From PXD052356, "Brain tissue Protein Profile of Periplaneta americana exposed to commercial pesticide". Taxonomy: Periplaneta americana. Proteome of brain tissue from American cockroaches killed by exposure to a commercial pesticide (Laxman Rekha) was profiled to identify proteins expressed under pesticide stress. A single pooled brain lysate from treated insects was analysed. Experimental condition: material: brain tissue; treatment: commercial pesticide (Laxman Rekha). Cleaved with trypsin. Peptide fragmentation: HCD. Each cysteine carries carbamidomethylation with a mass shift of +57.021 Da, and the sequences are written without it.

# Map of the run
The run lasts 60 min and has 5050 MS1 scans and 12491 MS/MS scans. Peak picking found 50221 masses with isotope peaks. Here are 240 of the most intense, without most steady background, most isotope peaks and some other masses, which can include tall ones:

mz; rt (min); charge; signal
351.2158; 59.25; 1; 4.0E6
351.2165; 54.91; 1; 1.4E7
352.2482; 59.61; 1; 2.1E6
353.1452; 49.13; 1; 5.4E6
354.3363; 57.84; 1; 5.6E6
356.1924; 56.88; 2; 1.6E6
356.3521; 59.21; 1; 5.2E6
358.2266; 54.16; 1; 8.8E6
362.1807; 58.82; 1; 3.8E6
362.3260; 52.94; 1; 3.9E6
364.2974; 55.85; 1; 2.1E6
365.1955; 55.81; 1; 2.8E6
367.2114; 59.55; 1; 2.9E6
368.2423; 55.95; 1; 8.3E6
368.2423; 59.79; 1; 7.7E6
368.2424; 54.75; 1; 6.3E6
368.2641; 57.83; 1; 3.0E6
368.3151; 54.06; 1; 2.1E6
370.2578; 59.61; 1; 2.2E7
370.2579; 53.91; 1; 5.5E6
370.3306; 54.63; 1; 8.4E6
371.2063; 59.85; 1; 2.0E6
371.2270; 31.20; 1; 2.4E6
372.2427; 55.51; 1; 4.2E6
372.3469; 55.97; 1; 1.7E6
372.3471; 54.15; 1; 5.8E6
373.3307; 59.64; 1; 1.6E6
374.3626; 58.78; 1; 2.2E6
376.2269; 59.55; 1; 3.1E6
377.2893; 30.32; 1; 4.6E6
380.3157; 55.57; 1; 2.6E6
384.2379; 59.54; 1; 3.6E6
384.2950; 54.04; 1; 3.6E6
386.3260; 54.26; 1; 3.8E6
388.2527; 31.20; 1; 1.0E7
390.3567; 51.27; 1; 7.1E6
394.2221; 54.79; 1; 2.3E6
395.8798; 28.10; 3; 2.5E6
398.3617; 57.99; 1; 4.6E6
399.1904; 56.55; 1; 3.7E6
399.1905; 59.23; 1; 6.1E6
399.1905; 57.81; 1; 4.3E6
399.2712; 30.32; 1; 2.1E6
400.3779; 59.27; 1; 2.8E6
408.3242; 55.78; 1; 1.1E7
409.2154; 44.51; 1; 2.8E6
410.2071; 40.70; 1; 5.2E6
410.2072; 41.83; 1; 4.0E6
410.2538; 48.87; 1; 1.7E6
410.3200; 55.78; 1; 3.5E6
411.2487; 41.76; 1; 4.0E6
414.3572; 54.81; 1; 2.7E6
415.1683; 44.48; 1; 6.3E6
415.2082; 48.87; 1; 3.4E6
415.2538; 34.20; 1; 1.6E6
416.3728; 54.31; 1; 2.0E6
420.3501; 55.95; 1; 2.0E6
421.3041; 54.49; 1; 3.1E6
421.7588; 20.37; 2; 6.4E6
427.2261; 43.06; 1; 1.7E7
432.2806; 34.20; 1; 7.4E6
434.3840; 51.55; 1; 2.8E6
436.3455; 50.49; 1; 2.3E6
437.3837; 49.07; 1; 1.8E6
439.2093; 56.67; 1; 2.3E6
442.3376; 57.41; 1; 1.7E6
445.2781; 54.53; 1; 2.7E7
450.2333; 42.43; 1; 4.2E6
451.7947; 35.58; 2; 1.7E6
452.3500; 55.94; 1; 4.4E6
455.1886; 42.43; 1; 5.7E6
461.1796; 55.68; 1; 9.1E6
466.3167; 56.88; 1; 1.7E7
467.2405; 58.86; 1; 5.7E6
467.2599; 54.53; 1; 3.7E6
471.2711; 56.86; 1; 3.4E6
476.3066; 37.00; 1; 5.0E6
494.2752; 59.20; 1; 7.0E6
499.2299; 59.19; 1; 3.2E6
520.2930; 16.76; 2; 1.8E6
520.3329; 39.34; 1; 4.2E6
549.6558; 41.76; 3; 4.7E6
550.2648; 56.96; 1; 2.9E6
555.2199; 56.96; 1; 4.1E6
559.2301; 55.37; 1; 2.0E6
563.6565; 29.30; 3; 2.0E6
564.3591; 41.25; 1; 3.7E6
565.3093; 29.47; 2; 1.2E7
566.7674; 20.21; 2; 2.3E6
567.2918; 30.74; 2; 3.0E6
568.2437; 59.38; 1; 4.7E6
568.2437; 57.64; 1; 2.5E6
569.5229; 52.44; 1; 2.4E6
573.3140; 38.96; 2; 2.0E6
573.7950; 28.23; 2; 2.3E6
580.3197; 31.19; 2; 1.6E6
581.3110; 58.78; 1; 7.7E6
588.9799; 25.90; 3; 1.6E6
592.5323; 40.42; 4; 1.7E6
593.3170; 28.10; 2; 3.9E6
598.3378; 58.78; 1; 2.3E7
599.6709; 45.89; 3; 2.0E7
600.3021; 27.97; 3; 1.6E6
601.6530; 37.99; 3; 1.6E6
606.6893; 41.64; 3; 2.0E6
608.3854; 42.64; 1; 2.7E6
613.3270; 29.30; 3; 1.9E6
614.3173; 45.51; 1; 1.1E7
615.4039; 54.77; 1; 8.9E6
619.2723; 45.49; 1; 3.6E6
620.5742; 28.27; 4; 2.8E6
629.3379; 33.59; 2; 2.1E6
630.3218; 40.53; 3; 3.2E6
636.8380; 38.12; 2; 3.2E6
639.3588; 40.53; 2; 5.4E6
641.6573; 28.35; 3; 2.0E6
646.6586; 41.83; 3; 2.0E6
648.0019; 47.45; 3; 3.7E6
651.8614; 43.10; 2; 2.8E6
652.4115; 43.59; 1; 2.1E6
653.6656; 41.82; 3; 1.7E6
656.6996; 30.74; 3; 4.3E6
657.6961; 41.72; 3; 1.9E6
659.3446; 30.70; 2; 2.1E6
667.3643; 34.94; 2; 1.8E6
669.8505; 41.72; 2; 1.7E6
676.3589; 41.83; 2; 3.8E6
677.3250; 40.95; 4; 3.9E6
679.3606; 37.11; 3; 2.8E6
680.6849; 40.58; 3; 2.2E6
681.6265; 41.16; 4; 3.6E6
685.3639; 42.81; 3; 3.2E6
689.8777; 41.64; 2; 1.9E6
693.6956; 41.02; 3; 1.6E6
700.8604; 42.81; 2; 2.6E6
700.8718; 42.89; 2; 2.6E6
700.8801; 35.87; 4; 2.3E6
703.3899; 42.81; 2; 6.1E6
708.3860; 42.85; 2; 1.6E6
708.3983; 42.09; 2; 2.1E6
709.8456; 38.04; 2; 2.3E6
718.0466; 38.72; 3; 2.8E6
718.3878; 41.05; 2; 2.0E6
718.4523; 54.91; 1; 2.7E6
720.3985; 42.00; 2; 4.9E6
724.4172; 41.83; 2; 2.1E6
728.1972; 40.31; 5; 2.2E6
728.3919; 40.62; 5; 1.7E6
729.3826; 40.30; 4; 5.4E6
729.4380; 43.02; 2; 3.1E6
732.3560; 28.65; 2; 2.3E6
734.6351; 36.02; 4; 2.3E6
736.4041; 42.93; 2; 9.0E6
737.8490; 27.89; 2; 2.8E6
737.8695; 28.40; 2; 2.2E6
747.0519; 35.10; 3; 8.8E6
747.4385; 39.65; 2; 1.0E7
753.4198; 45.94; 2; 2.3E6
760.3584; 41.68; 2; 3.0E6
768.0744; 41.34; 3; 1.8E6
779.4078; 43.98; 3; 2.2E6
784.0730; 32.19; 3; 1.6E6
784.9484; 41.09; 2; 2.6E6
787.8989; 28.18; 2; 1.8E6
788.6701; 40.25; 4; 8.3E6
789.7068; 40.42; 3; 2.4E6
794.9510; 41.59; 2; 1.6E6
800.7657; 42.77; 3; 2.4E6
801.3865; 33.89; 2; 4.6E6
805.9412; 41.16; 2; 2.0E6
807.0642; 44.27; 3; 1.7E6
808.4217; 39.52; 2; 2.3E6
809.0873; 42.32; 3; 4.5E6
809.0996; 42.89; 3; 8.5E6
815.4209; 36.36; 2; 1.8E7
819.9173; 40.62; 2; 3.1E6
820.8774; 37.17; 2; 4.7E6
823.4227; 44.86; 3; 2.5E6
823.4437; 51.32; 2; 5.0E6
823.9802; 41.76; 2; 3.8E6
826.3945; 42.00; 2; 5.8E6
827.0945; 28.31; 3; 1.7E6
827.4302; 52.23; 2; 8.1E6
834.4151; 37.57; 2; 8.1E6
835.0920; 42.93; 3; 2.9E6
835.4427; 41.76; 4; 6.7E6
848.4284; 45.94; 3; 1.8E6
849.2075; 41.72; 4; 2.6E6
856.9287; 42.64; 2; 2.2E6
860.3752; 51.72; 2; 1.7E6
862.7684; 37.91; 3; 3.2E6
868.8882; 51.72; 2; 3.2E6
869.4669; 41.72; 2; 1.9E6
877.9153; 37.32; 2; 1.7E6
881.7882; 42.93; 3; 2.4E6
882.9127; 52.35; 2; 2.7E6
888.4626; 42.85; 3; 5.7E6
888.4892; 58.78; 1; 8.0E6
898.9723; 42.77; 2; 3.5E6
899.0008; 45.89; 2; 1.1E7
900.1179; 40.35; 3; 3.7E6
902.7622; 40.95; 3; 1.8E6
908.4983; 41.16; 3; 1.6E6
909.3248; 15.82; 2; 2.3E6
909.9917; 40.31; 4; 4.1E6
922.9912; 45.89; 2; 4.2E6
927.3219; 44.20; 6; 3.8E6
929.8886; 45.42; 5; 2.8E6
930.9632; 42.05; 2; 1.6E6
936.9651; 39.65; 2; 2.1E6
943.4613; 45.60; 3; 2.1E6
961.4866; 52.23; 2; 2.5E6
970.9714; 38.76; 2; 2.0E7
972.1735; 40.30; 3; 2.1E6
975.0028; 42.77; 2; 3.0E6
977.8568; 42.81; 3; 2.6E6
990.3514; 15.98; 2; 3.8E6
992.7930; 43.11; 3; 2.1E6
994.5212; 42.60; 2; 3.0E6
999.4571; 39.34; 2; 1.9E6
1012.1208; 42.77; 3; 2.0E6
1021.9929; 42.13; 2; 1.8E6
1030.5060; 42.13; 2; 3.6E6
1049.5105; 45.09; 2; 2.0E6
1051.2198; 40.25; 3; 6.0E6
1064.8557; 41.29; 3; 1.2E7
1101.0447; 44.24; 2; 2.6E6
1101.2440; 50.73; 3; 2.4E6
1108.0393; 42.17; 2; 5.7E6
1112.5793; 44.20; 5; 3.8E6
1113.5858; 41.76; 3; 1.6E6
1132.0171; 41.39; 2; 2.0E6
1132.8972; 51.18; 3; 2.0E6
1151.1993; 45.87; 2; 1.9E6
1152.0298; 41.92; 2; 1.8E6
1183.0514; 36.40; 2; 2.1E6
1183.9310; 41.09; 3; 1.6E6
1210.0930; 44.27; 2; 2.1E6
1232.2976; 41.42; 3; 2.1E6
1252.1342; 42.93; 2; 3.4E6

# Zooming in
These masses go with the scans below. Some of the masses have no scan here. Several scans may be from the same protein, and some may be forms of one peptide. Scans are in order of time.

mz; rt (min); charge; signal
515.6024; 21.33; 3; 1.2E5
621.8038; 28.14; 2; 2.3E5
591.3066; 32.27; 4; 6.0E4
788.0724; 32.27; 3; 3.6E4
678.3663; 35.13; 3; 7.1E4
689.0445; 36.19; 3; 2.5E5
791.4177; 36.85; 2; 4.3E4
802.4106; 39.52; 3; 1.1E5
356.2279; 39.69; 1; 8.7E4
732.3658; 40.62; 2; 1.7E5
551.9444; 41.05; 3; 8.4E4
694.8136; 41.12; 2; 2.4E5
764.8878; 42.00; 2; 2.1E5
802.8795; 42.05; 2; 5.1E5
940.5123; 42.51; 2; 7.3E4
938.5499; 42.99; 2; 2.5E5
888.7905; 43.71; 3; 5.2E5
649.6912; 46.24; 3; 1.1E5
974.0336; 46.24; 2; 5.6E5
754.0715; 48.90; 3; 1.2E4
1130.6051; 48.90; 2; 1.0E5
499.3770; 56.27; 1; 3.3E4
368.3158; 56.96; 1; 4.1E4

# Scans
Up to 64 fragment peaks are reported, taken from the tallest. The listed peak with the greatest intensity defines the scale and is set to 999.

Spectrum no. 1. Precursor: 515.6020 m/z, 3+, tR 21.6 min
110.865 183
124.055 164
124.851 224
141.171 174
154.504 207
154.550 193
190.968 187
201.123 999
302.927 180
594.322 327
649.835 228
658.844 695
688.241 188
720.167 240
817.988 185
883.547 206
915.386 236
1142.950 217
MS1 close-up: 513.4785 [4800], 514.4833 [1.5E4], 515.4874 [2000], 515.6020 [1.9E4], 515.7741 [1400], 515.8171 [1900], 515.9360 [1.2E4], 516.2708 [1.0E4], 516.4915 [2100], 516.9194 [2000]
Annotated peaks: none made
First choice: no reliable match

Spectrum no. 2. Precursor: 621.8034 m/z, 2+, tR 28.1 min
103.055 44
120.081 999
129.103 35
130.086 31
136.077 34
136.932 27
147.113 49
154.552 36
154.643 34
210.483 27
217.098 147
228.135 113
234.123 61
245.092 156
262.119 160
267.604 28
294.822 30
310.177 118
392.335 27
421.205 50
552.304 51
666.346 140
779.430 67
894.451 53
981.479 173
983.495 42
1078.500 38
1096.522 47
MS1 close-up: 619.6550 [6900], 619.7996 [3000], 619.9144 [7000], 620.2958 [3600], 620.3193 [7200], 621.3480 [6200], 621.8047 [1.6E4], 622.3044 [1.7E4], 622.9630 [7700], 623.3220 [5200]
Annotated peaks: none made
First choice: unidentified

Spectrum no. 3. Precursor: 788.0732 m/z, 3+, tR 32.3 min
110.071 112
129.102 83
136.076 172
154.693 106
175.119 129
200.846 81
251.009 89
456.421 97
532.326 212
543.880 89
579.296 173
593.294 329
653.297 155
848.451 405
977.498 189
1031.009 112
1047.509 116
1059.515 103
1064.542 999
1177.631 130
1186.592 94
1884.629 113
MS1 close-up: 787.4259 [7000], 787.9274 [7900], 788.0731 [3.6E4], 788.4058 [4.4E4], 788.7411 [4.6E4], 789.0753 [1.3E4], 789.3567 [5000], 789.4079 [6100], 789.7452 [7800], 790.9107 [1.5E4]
Annotated peaks: y1+ +R 175.119 | y4+ +PIF 532.326 | y7+ +SQT 848.451 | y8+ +E 977.498 | y9+ +S 1064.542 | y10+ +I 1177.631 | b6+ 653.297 | b10++ 593.294 | y9-NH3+ 1047.509 | immonium H 110.071 | immonium Y 136.076
First choice: ADTHLDKYQLISESQTPIFR 0.90
Source protein: Uncharacterized protein (ANN_07292, A0ABQ8TGG6)

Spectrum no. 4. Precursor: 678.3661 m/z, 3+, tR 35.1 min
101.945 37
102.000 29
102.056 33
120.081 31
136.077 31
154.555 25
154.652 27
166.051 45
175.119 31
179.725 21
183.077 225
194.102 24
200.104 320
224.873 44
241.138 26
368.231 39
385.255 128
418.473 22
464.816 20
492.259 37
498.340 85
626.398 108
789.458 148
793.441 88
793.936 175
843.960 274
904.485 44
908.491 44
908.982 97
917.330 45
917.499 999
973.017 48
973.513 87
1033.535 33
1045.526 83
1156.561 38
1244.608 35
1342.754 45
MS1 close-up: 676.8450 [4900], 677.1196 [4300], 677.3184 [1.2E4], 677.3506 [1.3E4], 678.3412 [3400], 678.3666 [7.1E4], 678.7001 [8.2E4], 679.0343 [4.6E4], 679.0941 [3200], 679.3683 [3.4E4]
Annotated peaks: y1+ +R 175.119 | y3+ +PL 385.255 | y4+ +L 498.340 | y5+ +Q 626.398 | y6+ +Y 789.458 | y7+ +D 904.485 | y8+ +E 1033.535 | y11+ +PVI 1342.754 | y13++ +SR 793.441 | y14++ +T 843.960 | y15++ +F 917.499 | b2+ +AQ 200.104 | b11+ 1244.608 | y3-NH3+ 368.231 | y15-H2O++ 908.491 | y15-NH3++ 908.982 | y16-NH3++ 973.017 | b2-NH3+ 183.077 | int. FTSR 492.259 | immonium E 102.056 | immonium F 120.081 | immonium Y 136.077 | y16-NH3++ iso1 973.513
First choice: AQFTSRPVIEDYQLPLR 0.99
Source protein: HAT C-terminal dimerisation domain-containing protein (ANN_21417, A0ABQ8SF93)

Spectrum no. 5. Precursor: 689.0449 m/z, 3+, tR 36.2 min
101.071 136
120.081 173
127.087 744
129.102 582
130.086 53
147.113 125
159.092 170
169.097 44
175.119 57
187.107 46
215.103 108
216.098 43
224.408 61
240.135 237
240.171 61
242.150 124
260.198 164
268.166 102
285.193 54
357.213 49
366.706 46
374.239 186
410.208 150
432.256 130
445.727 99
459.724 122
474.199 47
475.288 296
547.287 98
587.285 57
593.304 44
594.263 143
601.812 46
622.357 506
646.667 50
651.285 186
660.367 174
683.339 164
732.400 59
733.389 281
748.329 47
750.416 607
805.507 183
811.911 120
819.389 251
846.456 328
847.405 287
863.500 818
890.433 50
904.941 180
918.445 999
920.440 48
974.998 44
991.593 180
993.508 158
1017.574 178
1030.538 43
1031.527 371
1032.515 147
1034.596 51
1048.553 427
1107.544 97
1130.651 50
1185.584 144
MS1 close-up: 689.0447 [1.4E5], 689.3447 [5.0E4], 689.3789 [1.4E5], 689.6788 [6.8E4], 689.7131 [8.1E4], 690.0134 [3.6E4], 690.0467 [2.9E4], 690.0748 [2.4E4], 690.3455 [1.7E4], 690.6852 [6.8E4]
Annotated peaks: y1+ +K 147.113 | y2+ +L 260.198 | y3+ +N 374.239 | y4+ +T 475.288 | y5+ +F 622.357 | y6+ +Q 750.416 | y7+ +L 863.500 | y7++ 432.256 | y8+ +K(+43.01) 1034.596 | b2+ +VD 215.103 | b6+ 594.263 | b7+ +G 651.285 | b8+ +P 748.329 | b9+ +V 847.405 | b10+ +A 918.445 | b10++ 459.724 | b11+ +I 1031.527 | b12++ +K(+43.01) 601.812 | b16++ 846.456 | y1-H2O+ 129.102 | y1-NH3+ 130.086 | y3-NH3+ 357.213 | y6-H2O+ 732.400 | y6-NH3+ 733.389 | y6-H2O++ 366.706 | y8-NH3+ 1017.574 | y9-NH3+ 1130.651 | b12-NH3++ 593.304 | a2+ 187.107 | int. TN 216.098 | int. LQ 242.150 | int. PVA 268.166 | int. IK(+43.01) 285.193 | immonium Q 101.071 | immonium F 120.081
First choice: VDQGGHGPVAIK(+43.01)LQFTNLK 0.90
Source protein: Uncharacterized protein (ANN_07292, A0ABQ8TGG6)

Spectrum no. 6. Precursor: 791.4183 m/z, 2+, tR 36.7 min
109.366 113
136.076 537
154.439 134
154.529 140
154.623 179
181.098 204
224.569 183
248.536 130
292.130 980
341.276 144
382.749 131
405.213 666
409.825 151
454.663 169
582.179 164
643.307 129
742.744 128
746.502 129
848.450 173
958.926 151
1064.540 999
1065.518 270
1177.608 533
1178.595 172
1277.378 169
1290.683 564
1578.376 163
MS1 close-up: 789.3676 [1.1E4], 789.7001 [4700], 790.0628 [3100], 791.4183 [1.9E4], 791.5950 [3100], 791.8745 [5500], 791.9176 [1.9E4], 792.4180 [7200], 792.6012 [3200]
Relative to scan 3, the neutral mass is about 780.38 Da lighter. Recurring here: that scan's y7+, y9+ and y10+.
Annotated peaks: y7+ 848.450 | y9+ +SE 1064.540 | y10+ +I 1177.608 | y11+ +L 1290.683 | b2+ +YQ 292.130 | b3+ +L 405.213 | immonium Y 136.076
First choice: YQLISESQTPIFR 0.90
Source protein: Uncharacterized protein (ANN_07292, A0ABQ8TGG6)

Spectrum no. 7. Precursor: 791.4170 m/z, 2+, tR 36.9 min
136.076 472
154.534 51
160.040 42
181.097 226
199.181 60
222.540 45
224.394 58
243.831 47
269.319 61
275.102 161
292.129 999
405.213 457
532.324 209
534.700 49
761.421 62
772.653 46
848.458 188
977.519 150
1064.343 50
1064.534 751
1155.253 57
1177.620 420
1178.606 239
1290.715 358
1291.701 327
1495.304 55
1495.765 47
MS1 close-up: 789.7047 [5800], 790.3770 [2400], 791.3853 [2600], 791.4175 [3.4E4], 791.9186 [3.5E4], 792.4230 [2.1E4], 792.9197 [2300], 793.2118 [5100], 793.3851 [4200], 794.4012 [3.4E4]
Same precursor as scan 6 and at about the same time. Recurring here: that scan's b2+, b3+, y7+, y9+ and y10+.
Annotated peaks: y4+ 532.324 | y6+ +QT 761.421 | y7+ +S 848.458 | y9+ +SE 1064.534 | y10+ +I 1177.620 | y11+ +L 1290.715 | b2+ +YQ 292.129 | b3+ +L 405.213 | b2-NH3+ 275.102 | immonium Y 136.076
First choice: YQLISESQTPIFR 0.99
Source protein: Uncharacterized protein (ANN_07292, A0ABQ8TGG6)

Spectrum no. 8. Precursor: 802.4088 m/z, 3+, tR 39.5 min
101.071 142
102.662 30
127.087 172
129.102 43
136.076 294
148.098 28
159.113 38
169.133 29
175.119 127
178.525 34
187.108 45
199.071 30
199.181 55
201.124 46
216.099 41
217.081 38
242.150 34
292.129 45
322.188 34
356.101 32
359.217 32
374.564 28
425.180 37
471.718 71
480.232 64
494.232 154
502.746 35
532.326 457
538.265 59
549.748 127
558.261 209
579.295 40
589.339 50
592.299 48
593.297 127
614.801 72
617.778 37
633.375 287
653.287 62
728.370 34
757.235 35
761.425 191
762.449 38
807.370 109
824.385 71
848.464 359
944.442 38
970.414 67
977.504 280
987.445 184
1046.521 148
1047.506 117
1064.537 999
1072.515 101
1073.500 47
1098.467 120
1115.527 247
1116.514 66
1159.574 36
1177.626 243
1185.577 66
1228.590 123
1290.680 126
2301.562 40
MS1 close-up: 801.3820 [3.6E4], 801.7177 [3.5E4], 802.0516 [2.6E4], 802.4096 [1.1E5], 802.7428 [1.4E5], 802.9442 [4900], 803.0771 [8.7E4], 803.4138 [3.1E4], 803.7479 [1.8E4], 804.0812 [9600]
Compared with scan 3, the neutral mass is about 43.01 Da heavier. The peaks in common include that scan's b6+, y1+, y4+, y7+, y8+, y9+ and y10+. Shifted by that mass, divided by the ion's charge: scan 3's b10++ to 614.801.
Annotated peaks: y1+ +R 175.119 | y2+ +F 322.188 | y4+ +PI 532.326 | y5+ +T 633.375 | y6+ +Q 761.425 | y7+ +S 848.464 | y8+ +E 977.504 | y9+ +S 1064.537 | y10+ +I 1177.626 | b4+ 425.180 | b5+ +L 538.265 | b6+ +D 653.287 | b7+ +K(+43.01) 824.385 | b8+ +Y 987.445 | b8++ 494.232 | b9+ +Q 1115.527 | b9++ 558.261 | b10+ +L 1228.590 | b10++ 614.801 | y9-H2O+ 1046.521 | y9-NH3+ 1047.506 | b7-NH3+ 807.370 | b8-NH3+ 970.414 | b9-NH3++ 549.748 | int. DT-H2O 199.071 | int. IS 201.124 | int. SQ 216.099 | int. DT 217.081 | int. QL 242.150 | int. YQ 292.129 | immonium Q 101.071 | immonium Y 136.076
First choice: ADTHLDK(+43.01)YQLISESQTPIFR 0.90
Source protein: Uncharacterized protein (ANN_07292, A0ABQ8TGG6)

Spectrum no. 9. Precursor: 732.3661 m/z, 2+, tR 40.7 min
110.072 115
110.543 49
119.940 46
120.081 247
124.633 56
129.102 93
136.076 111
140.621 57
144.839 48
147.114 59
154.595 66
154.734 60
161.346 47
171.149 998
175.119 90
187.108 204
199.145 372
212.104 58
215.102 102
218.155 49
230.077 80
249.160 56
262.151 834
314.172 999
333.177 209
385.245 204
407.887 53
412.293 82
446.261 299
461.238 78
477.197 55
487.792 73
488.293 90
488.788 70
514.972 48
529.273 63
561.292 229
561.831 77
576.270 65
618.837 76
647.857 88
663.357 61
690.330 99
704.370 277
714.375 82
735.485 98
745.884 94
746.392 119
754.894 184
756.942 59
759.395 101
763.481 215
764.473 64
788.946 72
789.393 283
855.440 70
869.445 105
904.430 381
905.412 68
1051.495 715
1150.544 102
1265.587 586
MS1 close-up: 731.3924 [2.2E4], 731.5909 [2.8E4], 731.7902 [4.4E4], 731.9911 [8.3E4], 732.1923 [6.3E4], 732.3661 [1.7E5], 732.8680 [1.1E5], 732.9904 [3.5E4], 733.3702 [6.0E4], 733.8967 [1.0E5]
Annotated peaks: y1+ +K 147.114 | y3+ +GE 333.177 | y4+ +I 446.261 | y5+ +D 561.292 | y6+ +E 690.330 | y7+ +V 789.393 | y8+ +D 904.430 | y9+ +F 1051.495 | y10+ +V 1150.544 | y11+ +D 1265.587 | b2+ +VV 199.145 | b3+ +D 314.172 | y1-H2O+ 129.102 | a2+ 171.149 | int. VD-CO 187.108 | int. VD 215.102 | int. VDVF 461.238 | int. DVFD 477.197 | immonium F 120.081
First choice: VVDVFDVEDIGEK 0.99
Source protein: CDGSH iron-sulfur domain-containing protein 2 (CISD2, A0ABQ8U166)

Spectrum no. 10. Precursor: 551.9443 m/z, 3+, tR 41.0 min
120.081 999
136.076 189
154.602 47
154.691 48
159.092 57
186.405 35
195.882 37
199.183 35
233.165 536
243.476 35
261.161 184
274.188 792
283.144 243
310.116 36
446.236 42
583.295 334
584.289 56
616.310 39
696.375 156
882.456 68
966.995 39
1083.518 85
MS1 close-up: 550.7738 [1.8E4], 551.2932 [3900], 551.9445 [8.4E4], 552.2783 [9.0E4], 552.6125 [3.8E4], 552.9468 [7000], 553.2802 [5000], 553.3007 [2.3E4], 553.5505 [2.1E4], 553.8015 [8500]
Annotated peaks: y2+ +VR 274.188 | y4+ +GD 446.236 | y5+ +H 583.295 | y6+ +L 696.375 | y7+ +W 882.456 | y9+ +SN 1083.518 | b2+ +FL 261.161 | y5-H2O++ 283.144 | a2+ 233.165 | int. HGD 310.116 | immonium F 120.081 | immonium Y 136.076 | immonium W 159.092
First choice: FLYFSNWLHGDVR 0.99
Source protein: Selenium-binding protein 1 (ANN_20622, A0ABQ8SDK2)

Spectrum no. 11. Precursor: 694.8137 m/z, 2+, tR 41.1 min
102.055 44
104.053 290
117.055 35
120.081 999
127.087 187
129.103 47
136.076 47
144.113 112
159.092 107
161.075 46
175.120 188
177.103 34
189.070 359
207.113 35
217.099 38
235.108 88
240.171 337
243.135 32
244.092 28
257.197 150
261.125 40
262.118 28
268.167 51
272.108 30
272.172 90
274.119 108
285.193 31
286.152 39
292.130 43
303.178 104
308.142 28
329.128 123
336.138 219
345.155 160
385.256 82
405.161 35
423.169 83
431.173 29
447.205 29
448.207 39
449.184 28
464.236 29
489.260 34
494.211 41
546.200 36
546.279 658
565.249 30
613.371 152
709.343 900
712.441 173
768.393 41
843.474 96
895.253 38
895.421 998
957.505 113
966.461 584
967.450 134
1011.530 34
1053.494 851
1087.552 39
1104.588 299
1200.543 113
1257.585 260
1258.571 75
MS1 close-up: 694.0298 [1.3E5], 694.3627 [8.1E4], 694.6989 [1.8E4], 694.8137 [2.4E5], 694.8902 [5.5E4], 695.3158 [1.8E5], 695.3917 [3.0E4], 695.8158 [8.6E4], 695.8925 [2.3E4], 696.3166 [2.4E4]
Annotated peaks: y1+ +R 175.120 | y2+ +Q 303.178 | y3+ +W 489.260 | y4+ +G 546.279 | y5+ +Y 709.343 | y6+ +W 895.421 | y7+ +A 966.461 | y8+ +S 1053.494 | y10+ +GF 1257.585 | b2+ +MG 189.070 | b3+ +F 336.138 | b4+ +S 423.169 | b5+ +A 494.211 | y2-NH3+ 286.152 | b4-H2O+ 405.161 | a2+ 161.075 | a3+ 308.142 | int. FS-CO 207.113 | int. FS-H2O 217.099 | int. FS 235.108 | int. GFS-H2O 274.119 | int. GFS 292.130 | int. SAW 345.155 | immonium M 104.053 | immonium F 120.081 | immonium Y 136.076 | immonium W 159.092
First choice: MGFSAWYGWQR 0.99
Source protein: lysozyme (I1XB30)

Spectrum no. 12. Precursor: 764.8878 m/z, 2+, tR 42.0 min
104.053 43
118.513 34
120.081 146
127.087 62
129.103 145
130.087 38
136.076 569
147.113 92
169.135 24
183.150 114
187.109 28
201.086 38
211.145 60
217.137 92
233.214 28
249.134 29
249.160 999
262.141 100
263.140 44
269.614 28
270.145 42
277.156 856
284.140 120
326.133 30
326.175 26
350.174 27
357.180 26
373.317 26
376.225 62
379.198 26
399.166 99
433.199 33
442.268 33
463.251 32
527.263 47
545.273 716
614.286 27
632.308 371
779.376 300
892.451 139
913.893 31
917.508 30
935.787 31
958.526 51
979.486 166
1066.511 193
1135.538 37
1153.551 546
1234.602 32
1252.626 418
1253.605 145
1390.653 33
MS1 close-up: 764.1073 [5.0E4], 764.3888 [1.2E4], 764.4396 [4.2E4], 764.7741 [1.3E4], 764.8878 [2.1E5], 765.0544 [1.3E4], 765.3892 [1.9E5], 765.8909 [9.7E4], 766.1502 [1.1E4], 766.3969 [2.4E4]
Annotated peaks: y1+ +K 147.113 | y2+ +D 262.141 | y4+ +PW 545.273 | y5+ +S 632.308 | y6+ +F 779.376 | y7+ +L 892.451 | y8+ +S 979.486 | y10+ +SS 1153.551 | y11+ +V 1252.626 | b2+ +LY 277.156 | b3+ +V 376.225 | b4+ +S 463.251 | y1-H2O+ 129.103 | y1-NH3+ 130.087 | y4-H2O+ 527.263 | y10-H2O+ 1135.538 | y11-H2O+ 1234.602 | a2+ 249.160 | int. VS 187.109 | int. YV 263.140 | int. PW 284.140 | int. YVS 350.174 | int. PWD 399.166 | immonium F 120.081 | immonium Y 136.076
First choice: LYVSSSLFSPWDK 0.99
Source protein: Selenium-binding protein 1 (ANN_20622, A0ABQ8SDK2)

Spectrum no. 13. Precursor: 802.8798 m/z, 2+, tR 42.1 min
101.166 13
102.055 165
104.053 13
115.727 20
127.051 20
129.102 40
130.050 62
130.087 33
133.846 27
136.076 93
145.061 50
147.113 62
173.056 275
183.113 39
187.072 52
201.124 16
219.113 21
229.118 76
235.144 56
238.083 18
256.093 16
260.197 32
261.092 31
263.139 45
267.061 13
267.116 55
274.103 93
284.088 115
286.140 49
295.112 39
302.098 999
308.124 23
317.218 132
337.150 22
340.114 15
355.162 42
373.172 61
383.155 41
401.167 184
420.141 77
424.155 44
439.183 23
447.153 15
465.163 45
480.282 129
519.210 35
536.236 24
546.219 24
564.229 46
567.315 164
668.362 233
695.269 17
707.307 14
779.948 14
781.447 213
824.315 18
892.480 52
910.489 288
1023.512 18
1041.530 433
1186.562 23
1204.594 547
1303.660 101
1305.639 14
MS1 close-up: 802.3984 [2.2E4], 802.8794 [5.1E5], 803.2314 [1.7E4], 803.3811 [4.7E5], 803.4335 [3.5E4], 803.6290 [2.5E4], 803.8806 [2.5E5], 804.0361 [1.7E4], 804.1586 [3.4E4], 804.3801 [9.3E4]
Annotated peaks: y1+ +K 147.113 | y2+ +L 260.197 | y3+ +G 317.218 | y4+ +Y 480.282 | y5+ +S 567.315 | y6+ +T 668.362 | y7+ +L 781.447 | y8+ +E 910.489 | y9+ +M 1041.530 | y10+ +Y 1204.594 | y11+ +V 1303.660 | b2+ +DG 173.056 | b3+ +E 302.098 | b4+ +V 401.167 | b5+ +Y 564.229 | b6+ +M 695.269 | b7+ +E 824.315 | y1-H2O+ 129.102 | y1-NH3+ 130.087 | y8-H2O+ 892.480 | y9-H2O+ 1023.512 | b3-H2O+ 284.088 | b4-H2O+ 383.155 | b5-H2O+ 546.219 | a2+ 145.061 | a3+ 274.103 | a4+ 373.172 | a5+ 536.236 | int. GE 187.072 | int. EV-CO 201.124 | int. EV 229.118 | int. VY-CO 235.144 | int. ME 261.092 | int. VY 263.139 | int. YM-CO 267.116 | int. GEV 286.140 | int. YM 295.112 | int. SYG 308.124 | int. YME 424.155 | immonium E 102.055 | immonium M 104.053 | immonium Y 136.076
First choice: DGEVYMELTSYGLK 0.99
Source protein: Uncharacterized protein (ANN_07292, A0ABQ8TGG6)

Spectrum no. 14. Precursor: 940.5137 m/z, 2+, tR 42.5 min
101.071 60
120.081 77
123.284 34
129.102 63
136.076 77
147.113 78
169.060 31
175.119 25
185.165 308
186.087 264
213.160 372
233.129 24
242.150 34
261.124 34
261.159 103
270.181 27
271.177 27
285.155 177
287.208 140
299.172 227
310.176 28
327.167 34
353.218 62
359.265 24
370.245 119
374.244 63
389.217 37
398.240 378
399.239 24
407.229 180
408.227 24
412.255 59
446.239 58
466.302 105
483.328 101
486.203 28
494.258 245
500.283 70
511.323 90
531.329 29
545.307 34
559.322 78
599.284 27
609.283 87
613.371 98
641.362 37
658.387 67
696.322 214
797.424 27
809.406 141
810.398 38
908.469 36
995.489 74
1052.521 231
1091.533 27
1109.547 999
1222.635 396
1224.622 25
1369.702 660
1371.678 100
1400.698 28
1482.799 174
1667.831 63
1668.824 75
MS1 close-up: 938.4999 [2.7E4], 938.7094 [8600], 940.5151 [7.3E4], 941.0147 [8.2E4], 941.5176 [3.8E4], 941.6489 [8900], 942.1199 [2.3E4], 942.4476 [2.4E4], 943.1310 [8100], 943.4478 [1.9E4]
Annotated peaks: y1+ +K 147.113 | y2+ +Y 310.176 | y3+ +P 407.229 | y4+ +S 494.258 | y5+ +D 609.283 | y6+ +S 696.322 | y7+ +L 809.406 | y8+ +V 908.469 | y9+ +S 995.489 | y10+ +G 1052.521 | y11+ +G 1109.547 | y12+ +L 1222.635 | y13+ +F 1369.702 | y14+ +I 1482.799 | y16+ +GQ 1667.831 | b2+ +LV 213.160 | b3+ +G 270.181 | b4+ +Q 398.240 | b5+ +I 511.323 | b6+ +F 658.387 | y1-H2O+ 129.102 | y3-H2O+ 389.217 | y11-H2O+ 1091.533 | y15-NH3++ 797.424 | b6-NH3+ 641.362 | a2+ 185.165 | a4+ 370.245 | a5+ 483.328 | int. GQ 186.087 | int. PY-CO 233.129 | int. QI 242.150 | int. PY 261.124 | int. IF 261.159 | int. VGQ 285.155 | int. GQI 299.172 | int. IFL 374.244 | int. GQIF 446.239 | immonium Q 101.071 | immonium F 120.081 | immonium Y 136.076 | y16+ iso1 1668.824
First choice: LVGQIFLGGSVLSDSPYK 0.99
Source protein: Selenium-binding protein 1 (ANN_20622, A0ABQ8SDK2)

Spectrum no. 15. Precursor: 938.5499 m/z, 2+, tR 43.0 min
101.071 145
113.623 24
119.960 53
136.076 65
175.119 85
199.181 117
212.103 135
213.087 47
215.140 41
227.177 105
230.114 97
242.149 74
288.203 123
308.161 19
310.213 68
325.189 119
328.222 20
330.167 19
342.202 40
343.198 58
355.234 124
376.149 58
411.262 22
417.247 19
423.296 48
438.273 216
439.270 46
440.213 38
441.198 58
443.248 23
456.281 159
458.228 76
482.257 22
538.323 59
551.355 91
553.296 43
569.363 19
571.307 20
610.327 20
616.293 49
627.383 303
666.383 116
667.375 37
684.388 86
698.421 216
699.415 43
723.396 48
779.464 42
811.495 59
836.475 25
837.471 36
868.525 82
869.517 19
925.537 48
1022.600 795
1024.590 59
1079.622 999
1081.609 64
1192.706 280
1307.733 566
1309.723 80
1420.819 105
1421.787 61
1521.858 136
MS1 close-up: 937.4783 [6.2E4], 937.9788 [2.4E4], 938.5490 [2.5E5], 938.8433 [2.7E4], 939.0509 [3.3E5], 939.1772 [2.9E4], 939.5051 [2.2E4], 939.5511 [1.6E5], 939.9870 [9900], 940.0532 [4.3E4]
Annotated peaks: y1+ +R 175.119 | y2+ +I 288.203 | y3+ +E 417.247 | y5+ +PL 627.383 | y6+ +A 698.421 | y8+ +GI 868.525 | y10+ +PG 1022.600 | y11+ +G 1079.622 | y12+ +L 1192.706 | y13+ +D 1307.733 | y14+ +I 1420.819 | y15+ +T 1521.858 | b2+ +LL 227.177 | b3+ +Q 355.234 | b4+ +T 456.281 | b5+ +I 569.363 | b6+ +D 684.388 | b4-H2O+ 438.273 | b5-H2O+ 551.355 | b6-H2O+ 666.383 | b7-H2O+ 779.464 | b8-NH3+ 837.471 | a2+ 199.181 | int. GPG 212.103 | int. TI 215.140 | int. QT 230.114 | int. LQ 242.149 | int. LGPG 325.189 | int. TID 330.167 | int. IDL 342.202 | int. LQT 343.198 | int. TIDL 443.248 | int. QTID 458.228 | immonium Q 101.071
First choice: LLQTIDLGPGGIAPLEIR 0.99
Source protein: Selenium-binding protein 1 (ANN_20622, A0ABQ8SDK2)

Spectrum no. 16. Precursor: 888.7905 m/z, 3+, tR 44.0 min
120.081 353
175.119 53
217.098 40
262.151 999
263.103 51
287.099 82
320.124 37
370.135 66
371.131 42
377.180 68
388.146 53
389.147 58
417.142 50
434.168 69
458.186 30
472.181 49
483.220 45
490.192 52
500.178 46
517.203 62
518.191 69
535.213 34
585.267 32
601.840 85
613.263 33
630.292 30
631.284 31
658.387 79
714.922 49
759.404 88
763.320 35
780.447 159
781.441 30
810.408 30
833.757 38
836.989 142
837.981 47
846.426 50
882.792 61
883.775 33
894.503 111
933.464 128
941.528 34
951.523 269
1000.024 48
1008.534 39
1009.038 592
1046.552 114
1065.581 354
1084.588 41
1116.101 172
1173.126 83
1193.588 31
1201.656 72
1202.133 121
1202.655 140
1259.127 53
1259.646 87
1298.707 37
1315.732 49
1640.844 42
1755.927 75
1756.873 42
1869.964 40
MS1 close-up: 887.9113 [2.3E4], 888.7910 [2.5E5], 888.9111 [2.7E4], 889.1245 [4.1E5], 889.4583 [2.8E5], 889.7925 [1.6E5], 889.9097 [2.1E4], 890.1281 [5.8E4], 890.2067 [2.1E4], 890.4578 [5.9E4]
Annotated peaks: none made
First choice: no reliable match

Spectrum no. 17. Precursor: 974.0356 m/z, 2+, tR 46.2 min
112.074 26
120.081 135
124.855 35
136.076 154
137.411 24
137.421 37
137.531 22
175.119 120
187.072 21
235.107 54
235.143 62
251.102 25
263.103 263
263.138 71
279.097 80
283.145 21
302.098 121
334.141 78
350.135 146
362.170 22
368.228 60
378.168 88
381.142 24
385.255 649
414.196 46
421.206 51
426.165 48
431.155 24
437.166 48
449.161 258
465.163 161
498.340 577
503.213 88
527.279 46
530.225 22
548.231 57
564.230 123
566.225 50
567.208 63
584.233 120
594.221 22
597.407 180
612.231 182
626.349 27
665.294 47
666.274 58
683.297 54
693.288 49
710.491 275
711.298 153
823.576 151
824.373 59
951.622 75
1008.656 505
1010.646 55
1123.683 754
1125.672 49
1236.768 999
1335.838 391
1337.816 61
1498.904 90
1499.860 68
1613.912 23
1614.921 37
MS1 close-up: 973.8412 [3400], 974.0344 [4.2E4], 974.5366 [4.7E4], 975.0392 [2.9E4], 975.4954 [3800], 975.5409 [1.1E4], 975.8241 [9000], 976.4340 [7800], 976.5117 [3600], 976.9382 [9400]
Annotated peaks: y1+ +R 175.119 | y3+ +PI 385.255 | y4+ +L 498.340 | y5+ +V 597.407 | y6+ +L 710.491 | y7+ +I 823.576 | y9+ +GQ 1008.656 | y10+ +D 1123.683 | y11+ +I 1236.768 | y12+ +V 1335.838 | y13+ +Y 1498.904 | y14+ +D 1613.912 | b2+ +FD 263.103 | b3+ +A 334.141 | b5+ +DY 612.231 | b6+ +V 711.298 | y3-NH3+ 368.228 | b4-H2O+ 431.155 | b5-H2O+ 594.221 | b6-H2O+ 693.288 | a2+ 235.107 | a5+ 584.233 | int. DA 187.072 | int. YV-CO 235.143 | int. DY-CO 251.102 | int. YV 263.138 | int. DY 279.097 | int. DAD 302.098 | int. ADY 350.135 | int. DYV 378.168 | int. IDGQ 414.196 | int. DADY 465.163 | immonium F 120.081 | immonium Y 136.076 | y14+ iso1 1614.921
First choice: FDADYVIDGQILVLPIR 0.99
Source protein: Uncharacterized protein (ANN_07292, A0ABQ8TGG6)

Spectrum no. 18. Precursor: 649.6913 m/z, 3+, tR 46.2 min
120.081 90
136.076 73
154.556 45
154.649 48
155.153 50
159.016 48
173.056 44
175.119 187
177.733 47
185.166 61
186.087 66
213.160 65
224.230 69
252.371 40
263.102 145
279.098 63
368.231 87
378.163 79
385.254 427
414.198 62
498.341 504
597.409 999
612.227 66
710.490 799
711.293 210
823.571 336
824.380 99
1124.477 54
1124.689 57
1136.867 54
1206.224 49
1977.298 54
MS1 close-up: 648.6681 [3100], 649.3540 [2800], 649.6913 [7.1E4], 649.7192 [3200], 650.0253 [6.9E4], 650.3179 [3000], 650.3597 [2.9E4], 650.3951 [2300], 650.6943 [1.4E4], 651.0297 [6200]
The same neutral mass as scan 17, in a different charge state and at about the same time. The peaks in common include that scan's b5+, b6+, y1+, y3+, y4+, y5+, y6+ and y7+.
Annotated peaks: y1+ +R 175.119 | y3+ +PI 385.254 | y4+ +L 498.341 | y5+ +V 597.409 | y6+ +L 710.490 | y7+ +I 823.571 | b2+ +FD 263.102 | b5+ +ADY 612.227 | b6+ +V 711.293 | b7+ +I 824.380 | b10+ +DGQ 1124.477 | y3-NH3+ 368.231 | int. DG 173.056 | int. VI-CO 185.166 | int. GQ 186.087 | int. VI 213.160 | int. DY 279.098 | int. DYV 378.163 | int. IDGQ 414.198 | immonium F 120.081 | immonium Y 136.076
First choice: FDADYVIDGQILVLPIR 0.99
Source protein: Uncharacterized protein (ANN_07292, A0ABQ8TGG6)

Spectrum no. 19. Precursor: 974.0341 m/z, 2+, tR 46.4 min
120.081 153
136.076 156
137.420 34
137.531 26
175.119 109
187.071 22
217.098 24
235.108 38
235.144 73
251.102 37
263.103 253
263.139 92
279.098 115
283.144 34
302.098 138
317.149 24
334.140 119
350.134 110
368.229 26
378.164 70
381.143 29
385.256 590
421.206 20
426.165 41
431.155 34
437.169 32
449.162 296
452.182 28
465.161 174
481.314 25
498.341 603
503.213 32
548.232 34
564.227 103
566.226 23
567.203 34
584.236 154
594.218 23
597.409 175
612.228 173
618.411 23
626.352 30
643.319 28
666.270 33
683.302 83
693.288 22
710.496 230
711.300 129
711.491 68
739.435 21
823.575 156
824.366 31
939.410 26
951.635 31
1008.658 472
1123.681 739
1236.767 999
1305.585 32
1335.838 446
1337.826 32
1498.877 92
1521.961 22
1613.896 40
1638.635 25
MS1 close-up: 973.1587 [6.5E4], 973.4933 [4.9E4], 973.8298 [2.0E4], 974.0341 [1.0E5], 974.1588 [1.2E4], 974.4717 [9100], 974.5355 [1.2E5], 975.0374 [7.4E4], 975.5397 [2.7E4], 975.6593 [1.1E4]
Same neutral mass as scan 18, at another charge and at about the same time. Recurring here: scan 18's b5+, b6+, y1+, y3+, y4+, y5+, y6+ and y7+.
Annotated peaks: y1+ +R 175.119 | y3+ +PI 385.256 | y4+ +L 498.341 | y5+ +V 597.409 | y6+ +L 710.496 | y7+ +I 823.575 | y8+ +Q 951.635 | y9+ +G 1008.658 | y10+ +D 1123.681 | y11+ +I 1236.767 | y12+ +V 1335.838 | b2+ +FD 263.103 | b3+ +A 334.140 | b4+ +D 449.162 | b5+ +Y 612.228 | b6+ +V 711.300 | b8+ +ID 939.410 | y3-NH3+ 368.229 | y4-NH3+ 481.314 | b4-H2O+ 431.155 | b5-H2O+ 594.218 | b6-H2O+ 693.288 | a2+ 235.108 | a5+ 584.236 | a6+ 683.302 | int. DA 187.071 | int. YV-CO 235.144 | int. DY-CO 251.102 | int. YV 263.139 | int. DY 279.098 | int. DAD 302.098 | int. ADY 350.134 | int. DYV 378.164 | int. DADY 465.161 | immonium F 120.081 | immonium Y 136.076
First choice: FDADYVIDGQILVLPIR 0.99
Source protein: Uncharacterized protein (ANN_07292, A0ABQ8TGG6)

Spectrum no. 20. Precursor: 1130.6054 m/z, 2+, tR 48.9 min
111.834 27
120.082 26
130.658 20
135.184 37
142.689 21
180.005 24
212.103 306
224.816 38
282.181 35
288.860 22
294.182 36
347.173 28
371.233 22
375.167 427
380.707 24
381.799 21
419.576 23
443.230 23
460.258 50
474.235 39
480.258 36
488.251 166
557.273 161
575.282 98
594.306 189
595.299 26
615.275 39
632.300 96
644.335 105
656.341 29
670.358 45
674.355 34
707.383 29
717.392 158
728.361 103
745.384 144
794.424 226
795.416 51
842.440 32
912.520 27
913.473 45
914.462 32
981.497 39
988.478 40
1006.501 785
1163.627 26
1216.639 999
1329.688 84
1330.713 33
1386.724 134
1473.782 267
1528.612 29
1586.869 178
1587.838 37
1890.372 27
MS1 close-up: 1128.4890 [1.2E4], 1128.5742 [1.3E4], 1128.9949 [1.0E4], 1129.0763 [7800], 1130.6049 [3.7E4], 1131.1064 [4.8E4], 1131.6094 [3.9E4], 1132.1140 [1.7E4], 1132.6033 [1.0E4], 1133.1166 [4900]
Annotated peaks: y2+ +FK 294.182 | y3+ +W 480.258 | y5+ +GG 594.306 | y6+ +I 707.383 | y7+ +S 794.424 | y9+ +PD 1006.501 | y11+ +PI 1216.639 | y13+ +GL 1386.724 | y14+ +S 1473.782 | y15+ +L 1586.869 | b6+ 674.355 | y9-H2O+ 988.478 | b3-H2O+ 282.181 | b6-H2O+ 656.341 | b9-H2O+ 913.473 | b9-NH3+ 914.462 | int. PN 212.103 | int. LSGL 371.233 | int. PNY 375.167 | int. IPNY 488.251 | int. PNYLS 575.282 | immonium F 120.082
First choice: VSIPNYLSGLPIPDSIGGWFK 0.99
Source protein: CDGSH iron-sulfur domain-containing protein 2 (CISD2, A0ABQ8U166)

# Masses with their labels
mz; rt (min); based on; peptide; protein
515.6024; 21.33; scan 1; unlabelled; -
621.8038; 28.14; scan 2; unlabelled; -
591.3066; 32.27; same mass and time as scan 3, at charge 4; ADTHLDKYQLISESQTPIFR; Uncharacterized protein (A0ABQ8TGG6)
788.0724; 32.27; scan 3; ADTHLDKYQLISESQTPIFR; Uncharacterized protein (A0ABQ8TGG6)
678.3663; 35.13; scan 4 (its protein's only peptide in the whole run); AQFTSRPVIEDYQLPLR; HAT C-terminal dimerisation domain-containing protein (A0ABQ8SF93) (rests on one peptide)
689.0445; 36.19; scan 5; VDQGGHGPVAIK(+43.01)LQFTNLK; Uncharacterized protein (A0ABQ8TGG6)
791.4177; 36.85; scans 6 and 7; YQLISESQTPIFR; Uncharacterized protein (A0ABQ8TGG6)
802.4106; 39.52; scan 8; ADTHLDK(+43.01)YQLISESQTPIFR; Uncharacterized protein (A0ABQ8TGG6)
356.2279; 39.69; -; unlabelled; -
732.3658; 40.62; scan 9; VVDVFDVEDIGEK; CISD2
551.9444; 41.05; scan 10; FLYFSNWLHGDVR; Selenium-binding protein 1 (A0ABQ8SDK2)
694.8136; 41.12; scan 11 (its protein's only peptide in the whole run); MGFSAWYGWQR; lysozyme (I1XB30) (rests on one peptide)
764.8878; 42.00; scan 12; LYVSSSLFSPWDK; Selenium-binding protein 1 (A0ABQ8SDK2)
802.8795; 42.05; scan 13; DGEVYMELTSYGLK; Uncharacterized protein (A0ABQ8TGG6)
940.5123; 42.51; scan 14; LVGQIFLGGSVLSDSPYK; Selenium-binding protein 1 (A0ABQ8SDK2)
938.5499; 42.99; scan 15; LLQTIDLGPGGIAPLEIR; Selenium-binding protein 1 (A0ABQ8SDK2)
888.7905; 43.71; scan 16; unlabelled; -
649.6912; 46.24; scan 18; FDADYVIDGQILVLPIR; Uncharacterized protein (A0ABQ8TGG6)
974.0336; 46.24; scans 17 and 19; FDADYVIDGQILVLPIR; Uncharacterized protein (A0ABQ8TGG6)
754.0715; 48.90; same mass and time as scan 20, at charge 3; VSIPNYLSGLPIPDSIGGWFK; CISD2
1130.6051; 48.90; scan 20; VSIPNYLSGLPIPDSIGGWFK; CISD2
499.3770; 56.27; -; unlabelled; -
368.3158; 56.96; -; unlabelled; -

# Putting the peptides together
- Scans 3, 5, 6, 7, 8, 13, 17, 18 and 19: 5 peptides of Uncharacterized protein (ANN_07292, A0ABQ8TGG6). These scans cover residues 28-46, 58-94 and 120-133 of its 215 residues.
- Scans 9 and 20: 2 peptides of CDGSH iron-sulfur domain-containing protein 2 (CISD2, A0ABQ8U166). These scans cover residues 10-30 and 84-96 of its 122 residues.
- Scans 10, 12, 14 and 15: 4 peptides of Selenium-binding protein 1 (ANN_20622, A0ABQ8SDK2). These scans cover residues 240-257, 460-472, 484-501 and 538-550 of its 604 residues.